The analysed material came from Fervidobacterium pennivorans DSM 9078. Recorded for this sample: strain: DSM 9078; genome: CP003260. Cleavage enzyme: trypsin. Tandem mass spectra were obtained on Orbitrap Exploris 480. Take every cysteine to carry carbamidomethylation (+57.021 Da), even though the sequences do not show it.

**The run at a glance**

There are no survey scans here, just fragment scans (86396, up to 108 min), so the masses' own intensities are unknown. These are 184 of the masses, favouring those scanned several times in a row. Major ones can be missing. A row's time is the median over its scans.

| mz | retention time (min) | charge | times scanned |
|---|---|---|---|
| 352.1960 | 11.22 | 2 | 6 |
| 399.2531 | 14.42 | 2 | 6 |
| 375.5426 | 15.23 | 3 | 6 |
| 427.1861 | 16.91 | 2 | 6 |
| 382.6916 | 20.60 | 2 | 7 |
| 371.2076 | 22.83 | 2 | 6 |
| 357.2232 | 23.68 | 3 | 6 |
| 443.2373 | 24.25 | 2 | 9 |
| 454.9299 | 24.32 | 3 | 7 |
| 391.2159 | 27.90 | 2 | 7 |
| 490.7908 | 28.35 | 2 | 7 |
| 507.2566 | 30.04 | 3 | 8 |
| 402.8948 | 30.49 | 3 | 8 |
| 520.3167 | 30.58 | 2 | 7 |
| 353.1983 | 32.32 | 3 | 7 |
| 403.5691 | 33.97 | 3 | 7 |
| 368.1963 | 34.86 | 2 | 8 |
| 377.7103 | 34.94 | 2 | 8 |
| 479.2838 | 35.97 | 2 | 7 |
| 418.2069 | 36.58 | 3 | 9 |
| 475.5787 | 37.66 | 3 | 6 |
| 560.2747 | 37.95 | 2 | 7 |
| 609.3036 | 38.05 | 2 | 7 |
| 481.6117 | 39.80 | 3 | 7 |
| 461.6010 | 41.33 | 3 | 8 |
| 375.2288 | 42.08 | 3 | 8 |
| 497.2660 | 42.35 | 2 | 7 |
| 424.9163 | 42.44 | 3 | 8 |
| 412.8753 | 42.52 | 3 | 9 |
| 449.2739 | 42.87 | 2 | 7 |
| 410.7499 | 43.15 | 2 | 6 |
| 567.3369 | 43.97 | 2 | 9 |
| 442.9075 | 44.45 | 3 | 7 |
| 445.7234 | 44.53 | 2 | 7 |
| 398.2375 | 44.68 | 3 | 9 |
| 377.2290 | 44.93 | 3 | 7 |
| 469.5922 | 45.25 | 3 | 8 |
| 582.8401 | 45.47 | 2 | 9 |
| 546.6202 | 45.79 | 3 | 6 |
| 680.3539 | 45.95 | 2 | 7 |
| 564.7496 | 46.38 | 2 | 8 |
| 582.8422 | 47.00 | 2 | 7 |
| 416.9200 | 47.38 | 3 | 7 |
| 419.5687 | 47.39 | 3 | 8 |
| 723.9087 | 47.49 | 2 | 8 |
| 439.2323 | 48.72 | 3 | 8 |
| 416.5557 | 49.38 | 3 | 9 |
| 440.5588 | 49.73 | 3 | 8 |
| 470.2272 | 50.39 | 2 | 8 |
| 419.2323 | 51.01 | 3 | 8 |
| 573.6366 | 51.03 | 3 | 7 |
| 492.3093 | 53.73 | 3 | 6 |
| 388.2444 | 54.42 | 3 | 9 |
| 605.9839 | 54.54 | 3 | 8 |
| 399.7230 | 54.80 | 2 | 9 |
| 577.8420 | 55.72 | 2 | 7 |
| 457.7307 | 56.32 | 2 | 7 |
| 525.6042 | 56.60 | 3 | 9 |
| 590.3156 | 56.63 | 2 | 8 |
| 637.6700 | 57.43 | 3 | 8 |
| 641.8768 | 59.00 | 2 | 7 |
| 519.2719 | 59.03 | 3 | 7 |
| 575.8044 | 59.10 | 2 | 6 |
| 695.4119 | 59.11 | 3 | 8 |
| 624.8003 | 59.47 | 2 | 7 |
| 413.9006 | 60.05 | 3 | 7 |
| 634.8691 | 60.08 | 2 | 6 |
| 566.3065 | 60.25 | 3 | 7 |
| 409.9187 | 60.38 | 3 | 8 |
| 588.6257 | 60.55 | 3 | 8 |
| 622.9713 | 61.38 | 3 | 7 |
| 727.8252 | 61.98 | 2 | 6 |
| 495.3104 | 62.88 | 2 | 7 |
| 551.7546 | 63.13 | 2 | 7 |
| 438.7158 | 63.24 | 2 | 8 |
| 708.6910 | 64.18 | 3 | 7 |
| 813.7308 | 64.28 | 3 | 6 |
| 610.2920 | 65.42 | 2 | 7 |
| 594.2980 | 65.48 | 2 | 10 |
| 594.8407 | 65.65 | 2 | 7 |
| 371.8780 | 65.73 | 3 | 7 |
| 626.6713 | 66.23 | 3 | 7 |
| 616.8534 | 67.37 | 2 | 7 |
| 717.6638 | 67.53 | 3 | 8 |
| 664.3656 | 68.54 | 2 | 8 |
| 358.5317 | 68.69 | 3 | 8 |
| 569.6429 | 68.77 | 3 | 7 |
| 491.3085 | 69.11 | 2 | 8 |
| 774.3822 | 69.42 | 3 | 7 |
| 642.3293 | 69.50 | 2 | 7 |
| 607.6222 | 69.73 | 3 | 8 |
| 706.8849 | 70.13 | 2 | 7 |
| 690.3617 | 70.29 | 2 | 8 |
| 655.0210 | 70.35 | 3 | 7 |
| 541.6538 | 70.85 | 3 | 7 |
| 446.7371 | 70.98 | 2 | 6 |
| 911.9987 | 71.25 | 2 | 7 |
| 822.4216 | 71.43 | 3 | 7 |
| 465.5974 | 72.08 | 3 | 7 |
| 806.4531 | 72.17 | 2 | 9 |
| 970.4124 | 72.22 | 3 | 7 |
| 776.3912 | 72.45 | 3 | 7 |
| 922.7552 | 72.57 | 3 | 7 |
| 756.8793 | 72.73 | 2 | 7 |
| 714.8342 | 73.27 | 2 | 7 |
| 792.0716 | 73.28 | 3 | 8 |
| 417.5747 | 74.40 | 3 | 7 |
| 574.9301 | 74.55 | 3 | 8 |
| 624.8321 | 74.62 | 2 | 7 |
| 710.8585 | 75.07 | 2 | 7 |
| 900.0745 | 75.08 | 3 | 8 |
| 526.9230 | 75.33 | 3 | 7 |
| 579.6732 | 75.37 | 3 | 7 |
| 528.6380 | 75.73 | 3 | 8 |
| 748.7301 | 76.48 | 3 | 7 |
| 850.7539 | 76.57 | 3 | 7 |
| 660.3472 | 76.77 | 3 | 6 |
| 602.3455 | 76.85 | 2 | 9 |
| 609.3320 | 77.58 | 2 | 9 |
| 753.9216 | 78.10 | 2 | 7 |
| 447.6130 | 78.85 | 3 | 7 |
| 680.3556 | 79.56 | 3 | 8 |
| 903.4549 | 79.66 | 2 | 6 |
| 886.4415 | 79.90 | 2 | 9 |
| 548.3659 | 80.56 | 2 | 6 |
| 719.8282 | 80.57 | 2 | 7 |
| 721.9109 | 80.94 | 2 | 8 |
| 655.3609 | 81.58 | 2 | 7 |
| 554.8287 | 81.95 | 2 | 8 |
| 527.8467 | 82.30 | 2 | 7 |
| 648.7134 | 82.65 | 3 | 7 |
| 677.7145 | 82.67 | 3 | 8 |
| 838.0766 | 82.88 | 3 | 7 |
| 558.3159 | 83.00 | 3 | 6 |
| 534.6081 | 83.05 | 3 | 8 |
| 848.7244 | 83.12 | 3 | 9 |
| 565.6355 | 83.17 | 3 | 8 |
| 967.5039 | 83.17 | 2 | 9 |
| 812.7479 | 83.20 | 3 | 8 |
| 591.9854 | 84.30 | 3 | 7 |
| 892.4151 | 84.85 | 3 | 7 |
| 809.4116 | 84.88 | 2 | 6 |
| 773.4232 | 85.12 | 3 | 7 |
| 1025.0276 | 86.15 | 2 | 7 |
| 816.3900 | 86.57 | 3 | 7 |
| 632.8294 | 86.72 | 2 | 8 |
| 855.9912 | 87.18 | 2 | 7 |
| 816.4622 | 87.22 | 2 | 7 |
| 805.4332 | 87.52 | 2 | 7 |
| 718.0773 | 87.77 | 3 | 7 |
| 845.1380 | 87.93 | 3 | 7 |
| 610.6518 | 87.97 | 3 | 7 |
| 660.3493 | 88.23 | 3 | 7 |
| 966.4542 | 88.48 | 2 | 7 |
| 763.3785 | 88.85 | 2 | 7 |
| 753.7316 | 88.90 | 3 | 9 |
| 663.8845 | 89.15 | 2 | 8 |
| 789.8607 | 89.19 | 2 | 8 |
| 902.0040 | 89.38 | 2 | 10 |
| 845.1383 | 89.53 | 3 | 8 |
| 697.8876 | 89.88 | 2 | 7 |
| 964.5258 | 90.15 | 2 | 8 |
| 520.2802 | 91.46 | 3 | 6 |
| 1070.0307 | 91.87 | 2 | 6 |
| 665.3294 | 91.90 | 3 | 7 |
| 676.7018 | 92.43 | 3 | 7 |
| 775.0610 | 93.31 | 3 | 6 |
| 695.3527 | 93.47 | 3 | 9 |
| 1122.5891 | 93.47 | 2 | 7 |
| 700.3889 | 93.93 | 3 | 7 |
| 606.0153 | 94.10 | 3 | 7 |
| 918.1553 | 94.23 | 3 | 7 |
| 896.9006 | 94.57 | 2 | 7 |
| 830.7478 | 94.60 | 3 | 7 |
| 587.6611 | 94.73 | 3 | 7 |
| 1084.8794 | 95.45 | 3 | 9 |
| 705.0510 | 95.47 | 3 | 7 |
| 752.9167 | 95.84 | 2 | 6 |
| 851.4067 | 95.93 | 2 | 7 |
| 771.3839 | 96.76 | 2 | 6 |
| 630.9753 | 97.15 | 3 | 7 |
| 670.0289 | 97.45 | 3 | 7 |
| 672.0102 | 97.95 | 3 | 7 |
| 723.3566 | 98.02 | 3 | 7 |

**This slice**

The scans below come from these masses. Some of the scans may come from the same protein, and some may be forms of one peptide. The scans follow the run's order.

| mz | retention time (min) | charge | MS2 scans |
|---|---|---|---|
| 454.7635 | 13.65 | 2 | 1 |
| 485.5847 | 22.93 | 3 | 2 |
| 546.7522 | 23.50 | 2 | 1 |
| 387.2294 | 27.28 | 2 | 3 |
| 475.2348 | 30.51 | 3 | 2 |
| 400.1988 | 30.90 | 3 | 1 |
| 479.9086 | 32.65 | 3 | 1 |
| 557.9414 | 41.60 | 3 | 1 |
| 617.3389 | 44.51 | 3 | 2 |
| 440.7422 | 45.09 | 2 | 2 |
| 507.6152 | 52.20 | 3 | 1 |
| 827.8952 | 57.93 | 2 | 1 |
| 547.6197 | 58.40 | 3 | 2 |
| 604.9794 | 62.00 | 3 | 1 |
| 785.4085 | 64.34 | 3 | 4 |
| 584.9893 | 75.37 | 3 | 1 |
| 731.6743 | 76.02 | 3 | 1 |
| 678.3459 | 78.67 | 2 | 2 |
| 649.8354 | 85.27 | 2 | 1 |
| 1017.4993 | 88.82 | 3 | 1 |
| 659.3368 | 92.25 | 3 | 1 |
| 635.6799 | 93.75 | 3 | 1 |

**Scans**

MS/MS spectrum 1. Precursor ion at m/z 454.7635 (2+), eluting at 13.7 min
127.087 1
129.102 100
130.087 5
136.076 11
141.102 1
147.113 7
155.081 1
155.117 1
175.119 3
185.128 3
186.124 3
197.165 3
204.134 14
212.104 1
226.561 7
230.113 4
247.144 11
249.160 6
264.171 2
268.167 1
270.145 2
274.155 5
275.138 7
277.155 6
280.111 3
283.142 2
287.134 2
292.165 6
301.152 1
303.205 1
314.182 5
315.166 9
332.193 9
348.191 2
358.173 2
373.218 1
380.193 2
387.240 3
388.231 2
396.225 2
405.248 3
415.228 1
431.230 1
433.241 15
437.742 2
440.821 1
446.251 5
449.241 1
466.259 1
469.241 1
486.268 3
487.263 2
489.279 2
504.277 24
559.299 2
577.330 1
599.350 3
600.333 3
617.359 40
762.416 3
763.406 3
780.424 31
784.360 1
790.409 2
First choice: KYIGKGDK [60%]
Ions assigned:
y(1): 147.113
y(5): 504.277
y(6): 617.359
y(7): 780.424
b(2): 292.165
b(3): 405.248
b(7): 762.416
y(1)-H2O: 129.102
y(1)-NH3: 130.087
y(3)-H2O: 301.152
y(5)-H2O: 486.268
y(6)-H2O: 599.350
y(6)-NH3: 600.333
y(7)-NH3: 763.406
b(2)-H2O: 274.155
b(2)-NH3: 275.138
b(3)-H2O: 387.240
a(2): 264.171
prec-NH3^2: 446.251
internal-GKGD: 358.173
imm. Y: 136.076

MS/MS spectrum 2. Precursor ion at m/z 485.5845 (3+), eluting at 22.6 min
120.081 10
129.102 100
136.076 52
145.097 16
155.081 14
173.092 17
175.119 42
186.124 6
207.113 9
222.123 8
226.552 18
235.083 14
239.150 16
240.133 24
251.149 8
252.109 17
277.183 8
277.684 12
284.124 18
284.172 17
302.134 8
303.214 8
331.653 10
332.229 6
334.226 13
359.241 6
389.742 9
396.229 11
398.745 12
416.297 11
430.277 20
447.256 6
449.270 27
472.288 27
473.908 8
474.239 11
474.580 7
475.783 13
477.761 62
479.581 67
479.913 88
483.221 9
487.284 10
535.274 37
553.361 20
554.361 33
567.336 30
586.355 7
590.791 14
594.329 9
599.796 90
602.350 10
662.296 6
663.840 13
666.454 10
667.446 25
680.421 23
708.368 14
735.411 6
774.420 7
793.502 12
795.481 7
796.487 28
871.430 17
First choice: QKEDYYRPLSR [99%]
Ions assigned:
y(1): 175.119
y(4): 472.288
y(6)^2: 396.229
y(7)^2: 477.761
y(8)^2: 535.274
y(9)^2: 599.796
y(10)^2: 663.840
y(6)-NH3: 774.420
y(9)-H2O^2: 590.791
b(2)-H2O: 239.150
b(2)-NH3: 240.133
b(2)-H2O^2: 120.081
b(4)-H2O: 483.221
prec-H2O^3: 479.581
prec-NH3^3: 479.913
imm. Y: 136.076
Probably mixed in: NHTATHLLHAALR, 3+, precursor 485.60. Ions: b(2) 252.109, y(3) 359.241, y(4) 430.277, y(5) 567.336, b(6) 662.296, y(6) 680.421, y(7) 793.502

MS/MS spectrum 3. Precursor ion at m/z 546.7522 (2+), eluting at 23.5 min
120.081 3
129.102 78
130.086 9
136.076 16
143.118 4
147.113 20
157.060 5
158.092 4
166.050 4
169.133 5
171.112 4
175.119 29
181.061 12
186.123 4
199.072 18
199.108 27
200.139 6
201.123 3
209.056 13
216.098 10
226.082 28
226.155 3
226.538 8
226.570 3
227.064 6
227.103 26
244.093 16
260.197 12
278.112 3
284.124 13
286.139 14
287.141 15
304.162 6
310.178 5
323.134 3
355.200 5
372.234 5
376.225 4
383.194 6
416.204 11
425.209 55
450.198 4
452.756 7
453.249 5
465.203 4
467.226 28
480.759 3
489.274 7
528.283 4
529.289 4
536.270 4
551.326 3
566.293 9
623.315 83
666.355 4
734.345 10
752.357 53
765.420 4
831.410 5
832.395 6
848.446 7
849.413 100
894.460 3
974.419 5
First choice: ENPEGVYER [99%]
Ions assigned:
y(1): 175.119
y(2): 304.162
y(3): 467.226
y(4): 566.293
y(5): 623.315
y(6): 752.357
y(7): 849.413
y(7)^2: 425.209
b(2): 244.093
y(1)-NH3: 158.092
y(3)-NH3: 450.198
y(6)-H2O: 734.345
y(7)-H2O^2: 416.204
b(2)-H2O: 226.082
b(2)-NH3: 227.064
b(3)-H2O: 323.134
a(2): 216.098
internal-PE-CO: 199.108
internal-PE: 227.103
internal-PEG: 284.124
internal-EGV: 286.139
internal-PEGV: 383.194
imm. Y: 136.076

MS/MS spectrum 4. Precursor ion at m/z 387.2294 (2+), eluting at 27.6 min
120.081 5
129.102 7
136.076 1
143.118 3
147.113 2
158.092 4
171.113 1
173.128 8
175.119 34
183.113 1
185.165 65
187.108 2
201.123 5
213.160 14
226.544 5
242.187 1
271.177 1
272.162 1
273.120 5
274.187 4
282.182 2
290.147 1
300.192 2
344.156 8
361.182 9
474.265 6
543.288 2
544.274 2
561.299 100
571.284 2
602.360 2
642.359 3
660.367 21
First choice: IVSIADR [99%]
Ions assigned:
y(1): 175.119
y(2): 290.147
y(3): 361.182
y(4): 474.265
y(5): 561.299
y(6): 660.367
b(2): 213.160
b(3): 300.192
y(1)-NH3: 158.092
y(2)-NH3: 273.120
y(3)-NH3: 344.156
y(5)-H2O: 543.288
y(5)-NH3: 544.274
y(6)-H2O: 642.359
b(3)-H2O: 282.182
a(2): 185.165
internal-SI-CO: 173.128
internal-SI-H2O: 183.113
internal-VS: 187.108
internal-SI: 201.123
internal-SIA: 272.162

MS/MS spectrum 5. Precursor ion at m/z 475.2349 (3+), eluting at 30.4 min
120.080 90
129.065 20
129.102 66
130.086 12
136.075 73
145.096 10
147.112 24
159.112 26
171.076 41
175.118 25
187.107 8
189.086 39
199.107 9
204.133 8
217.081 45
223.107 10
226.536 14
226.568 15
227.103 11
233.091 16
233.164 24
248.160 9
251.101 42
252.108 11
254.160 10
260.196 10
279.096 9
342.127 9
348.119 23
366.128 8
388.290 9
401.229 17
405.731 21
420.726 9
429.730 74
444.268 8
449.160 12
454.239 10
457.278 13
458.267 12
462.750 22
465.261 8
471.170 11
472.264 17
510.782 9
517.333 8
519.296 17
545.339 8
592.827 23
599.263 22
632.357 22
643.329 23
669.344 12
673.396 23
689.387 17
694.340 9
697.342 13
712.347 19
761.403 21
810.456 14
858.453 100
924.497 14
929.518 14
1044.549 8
First choice: TDYSVPEDEKIK [99%]
Ions assigned:
y(1): 147.112
y(2): 260.196
y(3): 388.290
y(4): 517.333
y(5): 632.357
y(6): 761.403
y(7): 858.453
y(7)^2: 429.730
y(9): 1044.549
b(2): 217.081
y(1)-H2O: 129.102
y(1)-NH3: 130.086
y(7)-H2O^2: 420.726
b(4)-H2O: 449.160
a(2): 189.086
prec^2: 712.347
internal-PED: 342.127
internal-DYS-H2O: 348.119
internal-DYS: 366.128
internal-PEDE: 471.170
internal-PEDEK: 599.263
imm. Y: 136.075

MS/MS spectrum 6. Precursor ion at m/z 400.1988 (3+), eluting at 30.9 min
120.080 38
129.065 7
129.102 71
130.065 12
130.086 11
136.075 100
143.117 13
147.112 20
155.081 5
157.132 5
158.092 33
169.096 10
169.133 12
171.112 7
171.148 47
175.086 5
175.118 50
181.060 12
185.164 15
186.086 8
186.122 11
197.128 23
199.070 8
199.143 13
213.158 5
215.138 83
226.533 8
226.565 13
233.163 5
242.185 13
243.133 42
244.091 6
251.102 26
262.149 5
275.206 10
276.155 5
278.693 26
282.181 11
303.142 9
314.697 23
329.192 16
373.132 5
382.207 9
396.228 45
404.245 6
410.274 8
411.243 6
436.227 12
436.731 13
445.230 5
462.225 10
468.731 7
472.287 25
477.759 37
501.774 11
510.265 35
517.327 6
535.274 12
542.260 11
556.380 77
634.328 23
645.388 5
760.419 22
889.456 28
Against scan 2, the neutral mass is about 256.16 Da lighter. The peaks in common include that scan's y(1), y(4), y(6)^2, y(7)^2 and y(8)^2.
First choice: EDYYRPLSR [98%]
Ions assigned:
y(1): 175.118
y(2): 262.149
y(4): 472.287
y(5)^2: 314.697
y(6)^2: 396.228
y(7)^2: 477.759
y(8)^2: 535.274
y(1)-NH3: 158.092
imm. Y: 136.075

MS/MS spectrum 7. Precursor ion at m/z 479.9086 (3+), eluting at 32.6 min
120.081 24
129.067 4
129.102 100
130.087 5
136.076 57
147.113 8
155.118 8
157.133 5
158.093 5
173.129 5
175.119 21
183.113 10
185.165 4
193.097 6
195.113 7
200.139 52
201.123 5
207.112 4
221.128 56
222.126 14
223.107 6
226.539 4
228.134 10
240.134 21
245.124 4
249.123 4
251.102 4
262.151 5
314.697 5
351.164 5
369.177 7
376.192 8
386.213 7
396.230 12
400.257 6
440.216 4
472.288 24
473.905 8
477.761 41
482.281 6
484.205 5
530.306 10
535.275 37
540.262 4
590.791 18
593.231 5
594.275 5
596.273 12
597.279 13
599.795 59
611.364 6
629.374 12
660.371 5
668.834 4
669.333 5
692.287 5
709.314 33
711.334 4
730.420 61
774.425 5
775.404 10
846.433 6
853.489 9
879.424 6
Against scan 2, the neutral mass is about 17.03 Da lighter. Shared peaks include that scan's y(1), y(4), y(6)^2, y(7)^2, y(8)^2 and y(9)^2.
First choice: [Gln->pyro-Glu]-QKEDYYRPLSR [99%]
Ions assigned:
y(1): 175.119
y(2): 262.151
y(4): 472.288
y(5)^2: 314.697
y(6)^2: 396.230
y(7)^2: 477.761
y(8)^2: 535.275
y(9)^2: 599.795
b(2): 240.134
b(3): 369.177
b(4): 484.205
y(1)-NH3: 158.093
y(2)-NH3: 245.124
y(4)-NH3^2: 228.134
y(5)-NH3: 611.364
y(6)-NH3: 774.425
y(9)-H2O^2: 590.791
b(2)-H2O: 222.126
b(2)-NH3: 223.107
b(3)-H2O: 351.164
prec-H2O^3: 473.905
internal-LS-CO: 173.129
internal-LS-H2O: 183.113
internal-LS: 201.123
internal-YRPL: 530.306
imm. Y: 136.076

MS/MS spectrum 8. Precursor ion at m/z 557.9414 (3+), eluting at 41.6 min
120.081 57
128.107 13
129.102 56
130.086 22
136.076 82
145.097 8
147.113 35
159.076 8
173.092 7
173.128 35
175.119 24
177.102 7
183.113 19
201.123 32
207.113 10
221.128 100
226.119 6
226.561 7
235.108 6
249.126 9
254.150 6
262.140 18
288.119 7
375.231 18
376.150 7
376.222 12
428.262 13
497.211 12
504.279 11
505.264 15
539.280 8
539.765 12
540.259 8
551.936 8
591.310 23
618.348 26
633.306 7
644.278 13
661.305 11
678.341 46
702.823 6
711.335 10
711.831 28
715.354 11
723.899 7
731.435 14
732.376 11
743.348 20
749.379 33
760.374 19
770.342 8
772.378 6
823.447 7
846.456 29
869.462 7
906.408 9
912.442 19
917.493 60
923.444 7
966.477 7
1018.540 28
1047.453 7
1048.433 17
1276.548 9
First choice: QNDRFVYASSELSR [99%]
Ions assigned:
y(1): 175.119
y(3): 375.231
y(4): 504.279
y(5): 591.310
y(6): 678.341
y(7): 749.379
y(8): 912.442
y(12)^2: 715.354
y(13)^2: 772.378
b(5): 661.305
b(6): 760.374
b(7): 923.444
b(4)-NH3: 497.211
b(5)-NH3: 644.278
b(6)-NH3: 743.348
b(7)-NH3: 906.408
a(5): 633.306
a(6): 732.376
prec-H2O^3: 551.936
imm. F: 120.081
imm. Y: 136.076

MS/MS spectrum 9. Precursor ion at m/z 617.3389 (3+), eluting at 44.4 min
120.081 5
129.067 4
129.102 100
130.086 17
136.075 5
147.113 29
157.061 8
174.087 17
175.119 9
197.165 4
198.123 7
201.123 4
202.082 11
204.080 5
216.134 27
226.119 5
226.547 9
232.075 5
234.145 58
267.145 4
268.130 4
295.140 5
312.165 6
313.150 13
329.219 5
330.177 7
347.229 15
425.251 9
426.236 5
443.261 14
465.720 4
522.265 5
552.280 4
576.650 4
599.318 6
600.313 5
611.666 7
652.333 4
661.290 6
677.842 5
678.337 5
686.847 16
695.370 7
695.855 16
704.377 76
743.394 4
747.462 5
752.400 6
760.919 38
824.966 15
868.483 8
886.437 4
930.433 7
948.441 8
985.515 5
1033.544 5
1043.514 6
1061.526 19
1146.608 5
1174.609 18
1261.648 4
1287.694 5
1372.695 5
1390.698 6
First choice: NSKLPYREDVSTIISK [99%]
Ions assigned:
y(1): 147.113
y(2): 234.145
y(3): 347.229
y(7): 747.462
y(12)^2: 704.377
y(13)^2: 760.919
y(14)^2: 824.966
y(15)^2: 868.483
b(2): 202.082
b(3): 330.177
b(4): 443.261
b(9)^2: 552.280
b(12): 1390.698
b(12)^2: 695.855
b(13)^2: 752.400
y(1)-H2O: 129.102
y(1)-NH3: 130.086
y(2)-H2O: 216.134
y(3)-H2O: 329.219
y(12)-H2O^2: 695.370
b(3)-H2O: 312.165
b(3)-NH3: 313.150
b(4)-H2O: 425.251
b(4)-NH3: 426.236
b(12)-H2O: 1372.695
b(12)-H2O^2: 686.847
b(13)-H2O^2: 743.394
a(2): 174.087
prec-NH3^3: 611.666
internal-IS: 201.123
internal-PYRED: 661.290
imm. Y: 136.075

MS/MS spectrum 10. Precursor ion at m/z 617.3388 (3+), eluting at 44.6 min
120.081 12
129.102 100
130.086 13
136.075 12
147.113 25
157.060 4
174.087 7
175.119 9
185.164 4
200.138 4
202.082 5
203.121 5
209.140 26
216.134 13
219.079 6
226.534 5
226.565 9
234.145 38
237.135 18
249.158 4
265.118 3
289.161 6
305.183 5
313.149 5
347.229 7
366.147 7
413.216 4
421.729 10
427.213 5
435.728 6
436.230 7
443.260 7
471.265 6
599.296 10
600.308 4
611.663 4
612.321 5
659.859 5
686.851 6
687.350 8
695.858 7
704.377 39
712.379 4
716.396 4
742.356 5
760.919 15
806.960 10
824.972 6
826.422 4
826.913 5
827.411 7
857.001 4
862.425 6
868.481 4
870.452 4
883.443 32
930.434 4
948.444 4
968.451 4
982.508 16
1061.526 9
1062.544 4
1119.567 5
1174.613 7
The same precursor as scan 9 and at about the same time. Shared peaks include that scan's b(12)^2, y(1), y(2), y(3), y(12)^2, y(13)^2, y(14)^2 and y(15)^2.
First choice: NSKLPYREDVSTIISK [99%]
Ions assigned:
y(1): 147.113
y(2): 234.145
y(3): 347.229
y(12)^2: 704.377
y(13)^2: 760.919
y(14)^2: 824.972
y(15)^2: 868.481
b(2): 202.082
b(4): 443.260
b(12)^2: 695.858
y(1)-H2O: 129.102
y(1)-NH3: 130.086
y(2)-H2O: 216.134
b(3)-NH3: 313.149
b(7)-NH3^2: 421.729
b(12)-H2O^2: 686.851
a(2): 174.087
prec-NH3^3: 611.663
imm. Y: 136.075
b(12)-H2O^2 M+1: 687.350

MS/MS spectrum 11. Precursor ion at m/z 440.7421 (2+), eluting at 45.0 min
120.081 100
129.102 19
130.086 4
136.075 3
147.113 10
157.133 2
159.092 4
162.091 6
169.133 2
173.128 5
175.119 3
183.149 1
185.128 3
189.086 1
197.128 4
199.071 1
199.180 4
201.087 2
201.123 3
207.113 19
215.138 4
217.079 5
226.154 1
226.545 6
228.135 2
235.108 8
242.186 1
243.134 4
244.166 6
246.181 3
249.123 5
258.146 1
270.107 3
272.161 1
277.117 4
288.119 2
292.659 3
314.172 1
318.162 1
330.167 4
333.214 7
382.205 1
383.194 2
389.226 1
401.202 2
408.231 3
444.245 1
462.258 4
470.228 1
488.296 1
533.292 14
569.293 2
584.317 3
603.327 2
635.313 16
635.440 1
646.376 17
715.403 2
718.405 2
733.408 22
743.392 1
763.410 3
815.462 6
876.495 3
First choice: FSLAESVK [99%]
Ions assigned:
y(1): 147.113
y(2): 246.181
y(3): 333.214
y(4): 462.258
y(5): 533.292
y(6): 646.376
y(7): 733.408
b(2): 235.108
y(1)-H2O: 129.102
y(1)-NH3: 130.086
y(4)-H2O: 444.245
y(5)-H2O^2: 258.146
y(7)-H2O: 715.403
a(2): 207.113
internal-LA-CO: 157.133
internal-SL-CO: 173.128
internal-LA: 185.128
internal-AE: 201.087
internal-SL: 201.123
internal-AES-H2O: 270.107
internal-SLA: 272.161
internal-AES: 288.119
internal-LAE: 314.172
internal-SLAE: 401.202
imm. F: 120.081

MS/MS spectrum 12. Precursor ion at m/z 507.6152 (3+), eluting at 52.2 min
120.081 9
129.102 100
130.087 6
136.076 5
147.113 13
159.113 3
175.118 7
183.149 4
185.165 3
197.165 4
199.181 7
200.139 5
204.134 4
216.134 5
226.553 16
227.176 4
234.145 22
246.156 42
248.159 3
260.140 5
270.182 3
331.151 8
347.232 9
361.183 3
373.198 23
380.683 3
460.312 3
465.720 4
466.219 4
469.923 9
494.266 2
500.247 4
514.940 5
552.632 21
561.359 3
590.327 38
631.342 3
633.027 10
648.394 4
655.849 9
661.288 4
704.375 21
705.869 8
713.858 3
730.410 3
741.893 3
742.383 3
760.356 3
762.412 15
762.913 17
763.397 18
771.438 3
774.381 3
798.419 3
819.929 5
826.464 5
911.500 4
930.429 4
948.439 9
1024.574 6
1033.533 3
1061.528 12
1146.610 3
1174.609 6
Against scan 10, the neutral mass is about 329.17 Da lighter. The peaks in common include scan 10's y(1), y(2), y(3) and y(12)^2.
First choice: LPYREDVSTIISK [99%]
Ions assigned:
y(1): 147.113
y(2): 234.145
y(3): 347.232
y(4): 460.312
y(5): 561.359
y(6): 648.394
y(11)^2: 655.849
y(12)^2: 704.375
y(12)^3: 469.923
b(6): 774.381
b(9): 1061.528
b(10): 1174.609
y(1)-H2O: 129.102
y(1)-NH3: 130.087
y(2)-H2O: 216.134
a(2): 183.149
a(9): 1033.533
a(10): 1146.610
internal-REDV: 500.247
internal-PYREDV: 760.356
imm. Y: 136.076

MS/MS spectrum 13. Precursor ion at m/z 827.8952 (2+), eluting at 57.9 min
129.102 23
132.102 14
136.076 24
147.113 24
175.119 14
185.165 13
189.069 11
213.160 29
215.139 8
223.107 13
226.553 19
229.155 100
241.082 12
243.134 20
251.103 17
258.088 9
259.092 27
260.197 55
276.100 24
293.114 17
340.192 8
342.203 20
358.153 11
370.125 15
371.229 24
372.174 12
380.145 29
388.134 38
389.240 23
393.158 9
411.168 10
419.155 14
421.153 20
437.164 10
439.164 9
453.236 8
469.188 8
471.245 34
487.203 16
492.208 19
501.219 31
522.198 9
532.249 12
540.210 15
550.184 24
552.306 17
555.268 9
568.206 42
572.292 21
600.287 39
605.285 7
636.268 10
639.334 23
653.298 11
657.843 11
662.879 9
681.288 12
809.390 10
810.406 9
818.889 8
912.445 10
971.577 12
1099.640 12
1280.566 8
First choice: [Gln->pyro-Glu]-QNDRFVYASSELSR [90%]
Ions assigned:
y(1): 175.119
y(8): 912.445
y(11)^2: 657.843
b(11): 1280.566
prec-H2O^2: 818.889
imm. Y: 136.076

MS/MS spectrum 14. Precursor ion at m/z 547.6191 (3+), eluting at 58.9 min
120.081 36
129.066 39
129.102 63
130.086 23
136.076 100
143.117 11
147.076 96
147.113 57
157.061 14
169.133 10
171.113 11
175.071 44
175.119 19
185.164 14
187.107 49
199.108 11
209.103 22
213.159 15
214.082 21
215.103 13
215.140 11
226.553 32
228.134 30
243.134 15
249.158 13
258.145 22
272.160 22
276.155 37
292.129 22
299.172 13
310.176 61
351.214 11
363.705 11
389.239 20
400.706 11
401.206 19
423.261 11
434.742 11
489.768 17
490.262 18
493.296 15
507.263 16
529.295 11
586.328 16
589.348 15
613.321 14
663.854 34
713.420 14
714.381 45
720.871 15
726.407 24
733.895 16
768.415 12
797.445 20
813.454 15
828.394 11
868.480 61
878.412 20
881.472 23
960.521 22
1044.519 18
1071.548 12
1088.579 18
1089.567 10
First choice: SSGLAHQFVGAYIYK [99%]
Ions assigned:
y(1): 147.113
y(2): 310.176
y(3): 423.261
y(4): 586.328
y(6): 714.381
y(7): 813.454
y(8): 960.521
y(9): 1088.579
y(10)^2: 613.321
y(13)^2: 733.895
b(2): 175.071
b(8): 828.394
y(1)-H2O: 129.102
y(1)-NH3: 130.086
y(9)-NH3: 1071.548
b(2)-H2O: 157.061
b(3)-H2O: 214.082
a(2): 147.076
internal-GA: 129.066
internal-GL-CO: 143.117
internal-GL: 171.113
internal-AH: 209.103
internal-VGA: 228.134
internal-SGL: 258.145
internal-GAY: 292.129
imm. F: 120.081
imm. Y: 136.076

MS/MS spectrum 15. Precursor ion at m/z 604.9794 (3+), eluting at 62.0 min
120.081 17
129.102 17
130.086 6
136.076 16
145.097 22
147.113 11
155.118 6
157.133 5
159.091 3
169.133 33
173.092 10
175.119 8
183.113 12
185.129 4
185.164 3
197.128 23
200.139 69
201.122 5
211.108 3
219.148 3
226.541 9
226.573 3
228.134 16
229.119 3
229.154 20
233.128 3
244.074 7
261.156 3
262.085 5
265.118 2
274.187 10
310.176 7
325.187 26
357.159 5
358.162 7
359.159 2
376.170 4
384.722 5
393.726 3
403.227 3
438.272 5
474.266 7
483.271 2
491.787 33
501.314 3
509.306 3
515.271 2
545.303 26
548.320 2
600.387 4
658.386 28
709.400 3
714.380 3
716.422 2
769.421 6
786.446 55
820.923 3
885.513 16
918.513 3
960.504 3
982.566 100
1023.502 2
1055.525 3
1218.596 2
Relative to scan 14, this peptide measures about 172.08 Da heavier. Shared peaks include scan 14's y(1), y(2) and y(6).
First choice: TASSGLAHQFVGAYIYK [90%]
Ions assigned:
y(1): 147.113
y(2): 310.176
y(6): 714.380
y(15)^2: 820.923
b(2): 173.092
y(1)-H2O: 129.102
y(1)-NH3: 130.086
a(2): 145.097
imm. F: 120.081
imm. Y: 136.076

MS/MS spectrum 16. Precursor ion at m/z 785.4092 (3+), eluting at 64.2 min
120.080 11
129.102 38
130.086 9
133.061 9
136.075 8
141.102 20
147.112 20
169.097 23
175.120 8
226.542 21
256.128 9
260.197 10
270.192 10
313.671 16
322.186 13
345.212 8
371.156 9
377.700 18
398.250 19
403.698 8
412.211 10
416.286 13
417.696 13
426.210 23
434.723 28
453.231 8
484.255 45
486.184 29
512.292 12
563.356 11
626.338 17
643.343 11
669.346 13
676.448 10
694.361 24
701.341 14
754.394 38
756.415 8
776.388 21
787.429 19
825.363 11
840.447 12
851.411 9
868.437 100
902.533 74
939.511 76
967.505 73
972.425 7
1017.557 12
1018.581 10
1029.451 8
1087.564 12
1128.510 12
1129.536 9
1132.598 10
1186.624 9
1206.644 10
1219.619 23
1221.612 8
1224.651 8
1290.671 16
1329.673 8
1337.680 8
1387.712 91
First choice: RLQNNQNVPASDDPELFGVIK [99%]
Ions assigned:
y(1): 147.112
y(2): 260.197
y(4): 416.286
y(5): 563.356
y(8): 902.533
y(9): 1017.557
y(10): 1132.598
y(11): 1219.619
y(13): 1387.712
y(13)^2: 694.361
b(2): 270.192
b(3): 398.250
b(4): 512.292
b(5): 626.338
b(5)^2: 313.671
b(6): 754.394
b(6)^2: 377.700
b(7): 868.437
b(7)^2: 434.723
b(8): 967.505
b(8)^2: 484.255
y(1)-H2O: 129.102
y(1)-NH3: 130.086
b(7)-NH3: 851.411
b(7)-NH3^2: 426.210
a(7): 840.447
a(8): 939.511
internal-PA-CO: 141.102
internal-PA: 169.097
internal-PAS: 256.128
internal-PASD: 371.156
internal-PASDD: 486.184
internal-PELFGV: 643.343
imm. F: 120.080

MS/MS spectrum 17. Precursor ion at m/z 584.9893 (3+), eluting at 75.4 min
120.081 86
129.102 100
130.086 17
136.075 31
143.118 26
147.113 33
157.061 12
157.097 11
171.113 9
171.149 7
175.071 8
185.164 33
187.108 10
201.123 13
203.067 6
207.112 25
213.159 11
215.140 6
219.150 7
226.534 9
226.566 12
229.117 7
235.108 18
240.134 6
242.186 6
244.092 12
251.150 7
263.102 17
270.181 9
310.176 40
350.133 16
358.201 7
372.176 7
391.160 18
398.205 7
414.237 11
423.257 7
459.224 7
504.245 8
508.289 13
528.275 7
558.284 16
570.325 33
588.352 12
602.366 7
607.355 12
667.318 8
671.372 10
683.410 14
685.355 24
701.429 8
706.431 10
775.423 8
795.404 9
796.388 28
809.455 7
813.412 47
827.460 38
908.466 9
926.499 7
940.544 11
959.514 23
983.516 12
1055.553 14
First choice: GVIKGDISGIQDFIYK [99%]
Ions assigned:
y(1): 147.113
y(2): 310.176
y(3): 423.257
y(5): 685.355
y(6): 813.412
y(7): 926.499
y(8): 983.516
b(2): 157.097
b(3): 270.181
b(6): 570.325
b(7): 683.410
b(9): 827.460
b(9)^2: 414.237
b(10): 940.544
y(1)-NH3: 130.086
y(6)-H2O: 795.404
y(6)-NH3: 796.388
y(6)-H2O^2: 398.205
b(5)-H2O^2: 219.150
b(9)-H2O: 809.455
a(2): 129.102
a(3): 242.186
internal-GI-CO: 143.118
internal-GI: 171.113
internal-VI-CO: 185.164
internal-IS: 201.123
internal-VI: 213.159
internal-DI: 229.117
internal-DF-CO: 235.108
internal-QD: 244.092
internal-DF: 263.102
internal-QDF: 391.160
internal-IQDF: 504.245
imm. F: 120.081
imm. Y: 136.075

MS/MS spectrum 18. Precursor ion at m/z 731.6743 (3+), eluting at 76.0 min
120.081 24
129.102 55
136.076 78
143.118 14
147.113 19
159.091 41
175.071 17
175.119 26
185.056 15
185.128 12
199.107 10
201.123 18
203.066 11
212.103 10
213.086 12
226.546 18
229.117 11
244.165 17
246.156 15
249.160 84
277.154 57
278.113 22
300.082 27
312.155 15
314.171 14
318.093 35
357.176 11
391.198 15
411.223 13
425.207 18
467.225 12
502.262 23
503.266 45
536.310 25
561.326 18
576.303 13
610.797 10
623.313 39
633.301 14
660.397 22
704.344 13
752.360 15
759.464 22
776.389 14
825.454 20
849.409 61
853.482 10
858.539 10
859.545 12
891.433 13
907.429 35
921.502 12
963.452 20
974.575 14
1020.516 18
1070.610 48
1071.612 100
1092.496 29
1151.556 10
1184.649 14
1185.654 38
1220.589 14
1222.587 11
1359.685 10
Against scan 3, the neutral mass is about 1100.51 Da heavier. The peaks in common include scan 3's y(1), y(3), y(5), y(6), y(7) and y(7)^2.
First choice: DSDLENLWKENPEGVYER [99%]
Ions assigned:
y(1): 175.119
y(3): 467.225
y(5): 623.313
y(6): 752.360
y(7): 849.409
y(7)^2: 425.207
y(8): 963.452
y(9): 1092.496
y(10): 1220.589
y(10)^2: 610.797
b(2): 203.066
b(3): 318.093
b(2)-H2O: 185.056
b(3)-H2O: 300.082
a(2): 175.071
internal-LEN: 357.176
imm. Y: 136.076
imm. W: 159.091
Probably mixed in: IYNPDVVVTELAK, 2+, precursor 730.90. Ions: y(1) 147.113, b(2) 277.154, b(3) 391.198, y(5) 561.326, y(7) 759.464, y(10) 1070.610, y(11) 1184.649

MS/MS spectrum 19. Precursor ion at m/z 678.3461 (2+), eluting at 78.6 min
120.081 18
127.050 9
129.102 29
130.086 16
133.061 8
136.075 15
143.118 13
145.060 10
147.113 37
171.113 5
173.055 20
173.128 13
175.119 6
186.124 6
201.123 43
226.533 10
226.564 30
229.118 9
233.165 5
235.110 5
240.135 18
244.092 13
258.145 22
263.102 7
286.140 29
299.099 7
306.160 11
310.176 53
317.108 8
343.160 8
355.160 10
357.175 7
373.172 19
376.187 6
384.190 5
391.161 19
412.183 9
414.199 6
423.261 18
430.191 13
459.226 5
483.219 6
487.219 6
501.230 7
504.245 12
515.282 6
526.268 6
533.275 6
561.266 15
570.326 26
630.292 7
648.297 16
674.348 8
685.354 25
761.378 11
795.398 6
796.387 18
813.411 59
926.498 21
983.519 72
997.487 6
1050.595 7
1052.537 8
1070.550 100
Against scan 17, this peptide measures about 397.27 Da lighter. Shared peaks include scan 17's y(1), y(2), y(3), y(5), y(6), y(7) and y(8). Shifted by that mass: that scan's b(6) to 173.055 (b(2) here), b(7) to 286.140 (b(3) here), b(9) to 430.191 (b(5) here).
First choice: GDISGIQDFIYK [99%]
Ions assigned:
y(1): 147.113
y(2): 310.176
y(3): 423.261
y(4): 570.326
y(5): 685.354
y(6): 813.411
y(7): 926.498
y(8): 983.519
y(9): 1070.550
b(2): 173.055
b(3): 286.140
b(4): 373.172
b(5): 430.191
y(1)-H2O: 129.102
y(1)-NH3: 130.086
y(6)-H2O: 795.398
y(6)-NH3: 796.387
y(9)-H2O: 1052.537
b(4)-H2O: 355.160
b(5)-H2O: 412.183
a(2): 145.060
a(3): 258.145
internal-GI-CO: 143.118
internal-GI: 171.113
internal-IS-CO: 173.128
internal-IS: 201.123
internal-DI: 229.118
internal-QD: 244.092
internal-DF: 263.102
internal-IQD: 357.175
internal-DFI: 376.187
internal-QDF: 391.161
internal-GIQD: 414.199
internal-IQDF: 504.245
imm. F: 120.081
imm. Y: 136.075

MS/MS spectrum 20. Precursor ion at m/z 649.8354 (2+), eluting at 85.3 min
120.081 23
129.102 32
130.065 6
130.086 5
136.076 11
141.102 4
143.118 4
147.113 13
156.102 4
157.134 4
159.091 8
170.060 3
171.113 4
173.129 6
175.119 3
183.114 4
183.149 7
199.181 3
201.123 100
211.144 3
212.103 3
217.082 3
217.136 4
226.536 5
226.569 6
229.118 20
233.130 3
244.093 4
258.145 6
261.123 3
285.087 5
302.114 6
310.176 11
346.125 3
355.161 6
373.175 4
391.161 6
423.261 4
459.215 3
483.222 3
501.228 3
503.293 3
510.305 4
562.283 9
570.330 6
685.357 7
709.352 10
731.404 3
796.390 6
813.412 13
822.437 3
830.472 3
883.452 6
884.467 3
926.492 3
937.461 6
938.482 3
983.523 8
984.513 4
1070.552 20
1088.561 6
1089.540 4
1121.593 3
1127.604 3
Compared with scan 19, the neutral mass is about 57.02 Da lighter. Shared peaks include scan 19's y(2), y(3), y(4), y(5), y(6), y(7), y(8) and y(9). Moved by the same mass: that scan's b(3) to 229.118 (b(2) here), b(5) to 373.175 (b(4) here).
First choice: DISGIQDFIYK [99%]
Ions assigned:
y(1): 147.113
y(2): 310.176
y(3): 423.261
y(4): 570.330
y(5): 685.357
y(6): 813.412
y(7): 926.492
y(8): 983.523
y(9): 1070.552
b(2): 229.118
b(4): 373.175
y(1)-H2O: 129.102
y(1)-NH3: 130.086
y(6)-NH3: 796.390
b(4)-H2O: 355.161
a(2): 201.123
internal-GI-CO: 143.118
internal-GI: 171.113
internal-QD: 244.093
internal-ISG: 258.145
internal-QDF: 391.161
imm. F: 120.081
imm. Y: 136.076

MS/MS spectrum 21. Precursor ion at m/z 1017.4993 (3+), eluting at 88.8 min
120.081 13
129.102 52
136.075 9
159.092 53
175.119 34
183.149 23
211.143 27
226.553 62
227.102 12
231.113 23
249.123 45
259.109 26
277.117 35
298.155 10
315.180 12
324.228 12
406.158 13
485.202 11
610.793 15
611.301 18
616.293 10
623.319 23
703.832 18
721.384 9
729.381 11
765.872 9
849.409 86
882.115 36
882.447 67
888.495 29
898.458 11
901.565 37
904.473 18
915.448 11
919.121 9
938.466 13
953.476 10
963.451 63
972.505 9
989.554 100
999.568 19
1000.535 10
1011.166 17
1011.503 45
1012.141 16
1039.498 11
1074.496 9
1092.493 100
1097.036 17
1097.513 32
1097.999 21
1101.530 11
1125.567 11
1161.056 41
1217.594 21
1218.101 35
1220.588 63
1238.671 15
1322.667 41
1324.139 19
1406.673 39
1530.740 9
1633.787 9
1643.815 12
First choice: EFEPLLKDSDLENLWKENPEGVYER picked at isotope +1 [99%]
Ions assigned:
y(1): 175.119
y(5): 623.319
y(7): 849.409
y(8): 963.451
y(9): 1092.493
y(10): 1220.588
y(10)^2: 610.793
y(11): 1406.673
y(11)^2: 703.832
y(13): 1633.787
y(15)^2: 938.466
y(17)^2: 1039.498
y(19)^2: 1161.056
y(20)^2: 1217.594
y(22)^2: 1322.667
y(22)^3: 882.115
b(2): 277.117
b(3): 406.158
b(5): 616.293
b(6): 729.381
b(8): 972.505
b(13): 1530.740
b(13)^2: 765.872
b(14): 1643.815
b(15)^2: 915.448
y(9)-H2O: 1074.496
b(2)-H2O: 259.109
b(4)-H2O: 485.202
a(2): 249.123
prec-H2O^3: 1011.166
internal-PL-CO: 183.149
internal-PL: 211.143
internal-EP: 227.102
internal-WK: 315.180
internal-PLL: 324.228
imm. F: 120.081
imm. Y: 136.075
imm. W: 159.092
y(22)^3 M+1: 882.447
prec-H2O^3 M+1: 1011.503
y(20)^2 M+1: 1218.101

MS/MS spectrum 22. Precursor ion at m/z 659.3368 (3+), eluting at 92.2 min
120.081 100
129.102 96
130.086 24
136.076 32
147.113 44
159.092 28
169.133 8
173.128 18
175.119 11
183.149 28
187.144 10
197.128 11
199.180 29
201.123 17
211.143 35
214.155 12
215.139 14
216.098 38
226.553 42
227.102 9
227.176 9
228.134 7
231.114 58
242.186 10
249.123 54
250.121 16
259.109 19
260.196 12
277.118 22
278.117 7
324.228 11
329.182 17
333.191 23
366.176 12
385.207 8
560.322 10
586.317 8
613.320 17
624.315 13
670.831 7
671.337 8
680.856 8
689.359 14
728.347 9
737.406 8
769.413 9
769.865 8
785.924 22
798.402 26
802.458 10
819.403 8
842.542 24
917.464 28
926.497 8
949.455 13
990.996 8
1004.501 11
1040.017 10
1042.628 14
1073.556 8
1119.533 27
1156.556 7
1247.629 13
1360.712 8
First choice: EFEPLLKDSDLENLWK [99%]
Ions assigned:
y(1): 147.113
y(2): 333.191
y(4): 560.322
y(5): 689.359
y(6): 802.458
y(7): 917.464
y(8): 1004.501
y(9): 1119.533
y(10): 1247.629
y(10)^2: 624.315
y(11): 1360.712
y(11)^2: 680.856
y(12)^2: 737.406
y(13)^2: 785.924
b(2): 277.118
y(1)-H2O: 129.102
y(1)-NH3: 130.086
b(2)-H2O: 259.109
b(10)-H2O: 1156.556
a(2): 249.123
internal-PLL: 324.228
imm. F: 120.081
imm. W: 159.092

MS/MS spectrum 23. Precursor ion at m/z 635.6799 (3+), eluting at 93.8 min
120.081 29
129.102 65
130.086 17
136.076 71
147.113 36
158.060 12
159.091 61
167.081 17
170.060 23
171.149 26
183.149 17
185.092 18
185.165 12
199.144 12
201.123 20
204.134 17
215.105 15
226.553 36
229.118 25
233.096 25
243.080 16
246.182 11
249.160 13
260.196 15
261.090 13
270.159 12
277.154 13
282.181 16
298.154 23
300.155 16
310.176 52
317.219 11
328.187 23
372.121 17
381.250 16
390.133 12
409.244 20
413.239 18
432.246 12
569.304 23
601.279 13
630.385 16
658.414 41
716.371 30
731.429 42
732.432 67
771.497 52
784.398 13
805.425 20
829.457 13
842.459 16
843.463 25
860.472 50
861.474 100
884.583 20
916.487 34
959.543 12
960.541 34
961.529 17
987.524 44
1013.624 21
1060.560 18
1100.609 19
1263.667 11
First choice: WKDVLYLASLFHDIGK [99%]
Ions assigned:
y(1): 147.113
y(2): 204.134
y(3): 317.219
y(4): 432.246
y(5): 569.304
y(6): 716.371
y(7): 829.457
y(8): 916.487
y(9): 987.524
y(10): 1100.609
y(11): 1263.667
b(6): 805.425
y(1)-H2O: 129.102
y(1)-NH3: 130.086
b(2)-NH3: 298.154
internal-DVL: 328.187
imm. F: 120.081
imm. Y: 136.076
imm. W: 159.091

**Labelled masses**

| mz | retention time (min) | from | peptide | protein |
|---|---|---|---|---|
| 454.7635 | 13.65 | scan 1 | KYIGKGDK (uncertain) | a variant or close relative of CRISPR system single-strand-specific deoxyribonuclease Cas10/Csm1 (subtype III-A) (H9UDM8), if the peptide is right |
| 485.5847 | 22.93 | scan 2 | QKEDYYRPLSR | CRISPR system single-strand-specific deoxyribonuclease Cas10/Csm1 (subtype III-A) (H9UDM8) |
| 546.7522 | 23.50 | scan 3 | ENPEGVYER | CRISPR system single-strand-specific deoxyribonuclease Cas10/Csm1 (subtype III-A) (H9UDM8) |
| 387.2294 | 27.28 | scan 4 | IVSIADR | CRISPR system single-strand-specific deoxyribonuclease Cas10/Csm1 (subtype III-A) (H9UDM8) |
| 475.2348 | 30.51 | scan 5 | TDYSVPEDEKIK | CRISPR system single-strand-specific deoxyribonuclease Cas10/Csm1 (subtype III-A) (H9UDM8) |
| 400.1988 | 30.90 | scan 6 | EDYYRPLSR | CRISPR system single-strand-specific deoxyribonuclease Cas10/Csm1 (subtype III-A) (H9UDM8) |
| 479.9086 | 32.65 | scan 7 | [Gln->pyro-Glu]-QKEDYYRPLSR | CRISPR system single-strand-specific deoxyribonuclease Cas10/Csm1 (subtype III-A) (H9UDM8) |
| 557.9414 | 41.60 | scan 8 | QNDRFVYASSELSR | CRISPR system single-strand-specific deoxyribonuclease Cas10/Csm1 (subtype III-A) (H9UDM8) |
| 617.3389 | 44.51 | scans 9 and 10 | NSKLPYREDVSTIISK | CRISPR system single-strand-specific deoxyribonuclease Cas10/Csm1 (subtype III-A) (H9UDM8) |
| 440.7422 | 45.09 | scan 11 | FSLAESVK | CRISPR system single-strand-specific deoxyribonuclease Cas10/Csm1 (subtype III-A) (H9UDM8) |
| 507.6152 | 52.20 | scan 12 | LPYREDVSTIISK | CRISPR system single-strand-specific deoxyribonuclease Cas10/Csm1 (subtype III-A) (H9UDM8) |
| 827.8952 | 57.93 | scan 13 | [Gln->pyro-Glu]-QNDRFVYASSELSR | CRISPR system single-strand-specific deoxyribonuclease Cas10/Csm1 (subtype III-A) (H9UDM8) |
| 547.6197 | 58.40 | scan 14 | SSGLAHQFVGAYIYK | CRISPR system single-strand-specific deoxyribonuclease Cas10/Csm1 (subtype III-A) (H9UDM8) |
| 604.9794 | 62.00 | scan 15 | TASSGLAHQFVGAYIYK | CRISPR system single-strand-specific deoxyribonuclease Cas10/Csm1 (subtype III-A) (H9UDM8) |
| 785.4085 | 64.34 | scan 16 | RLQNNQNVPASDDPELFGVIK | CRISPR system single-strand-specific deoxyribonuclease Cas10/Csm1 (subtype III-A) (H9UDM8) |
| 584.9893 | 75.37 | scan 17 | GVIKGDISGIQDFIYK | CRISPR system single-strand-specific deoxyribonuclease Cas10/Csm1 (subtype III-A) (H9UDM8) |
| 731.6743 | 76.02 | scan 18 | DSDLENLWKENPEGVYER | CRISPR system single-strand-specific deoxyribonuclease Cas10/Csm1 (subtype III-A) (H9UDM8) |
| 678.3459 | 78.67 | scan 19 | GDISGIQDFIYK | CRISPR system single-strand-specific deoxyribonuclease Cas10/Csm1 (subtype III-A) (H9UDM8) |
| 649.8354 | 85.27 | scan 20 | DISGIQDFIYK | CRISPR system single-strand-specific deoxyribonuclease Cas10/Csm1 (subtype III-A) (H9UDM8) |
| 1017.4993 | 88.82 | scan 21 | EFEPLLKDSDLENLWKENPEGVYER picked at isotope +1 | CRISPR system single-strand-specific deoxyribonuclease Cas10/Csm1 (subtype III-A) (H9UDM8) |
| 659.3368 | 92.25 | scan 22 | EFEPLLKDSDLENLWK | CRISPR system single-strand-specific deoxyribonuclease Cas10/Csm1 (subtype III-A) (H9UDM8) |
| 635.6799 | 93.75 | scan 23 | WKDVLYLASLFHDIGK | CRISPR system single-strand-specific deoxyribonuclease Cas10/Csm1 (subtype III-A) (H9UDM8) |

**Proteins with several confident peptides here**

- Scans 2, 3, 4, 5, 6, 7, 8, 9, 10, 11, 12, 13, 14, 15, 16, 17, 18, 19, 20, 21, 22 and 23: 19 peptides of CRISPR system single-strand-specific deoxyribonuclease Cas10/Csm1 (subtype III-A) (Ferpe_1554, H9UDM8). These scans cover residues 11-26, 51-83, 101-107, 114-125, 140-158, 177-201, 252-265 and 272-304 of its 826 residues. Scan 1 may belong here too.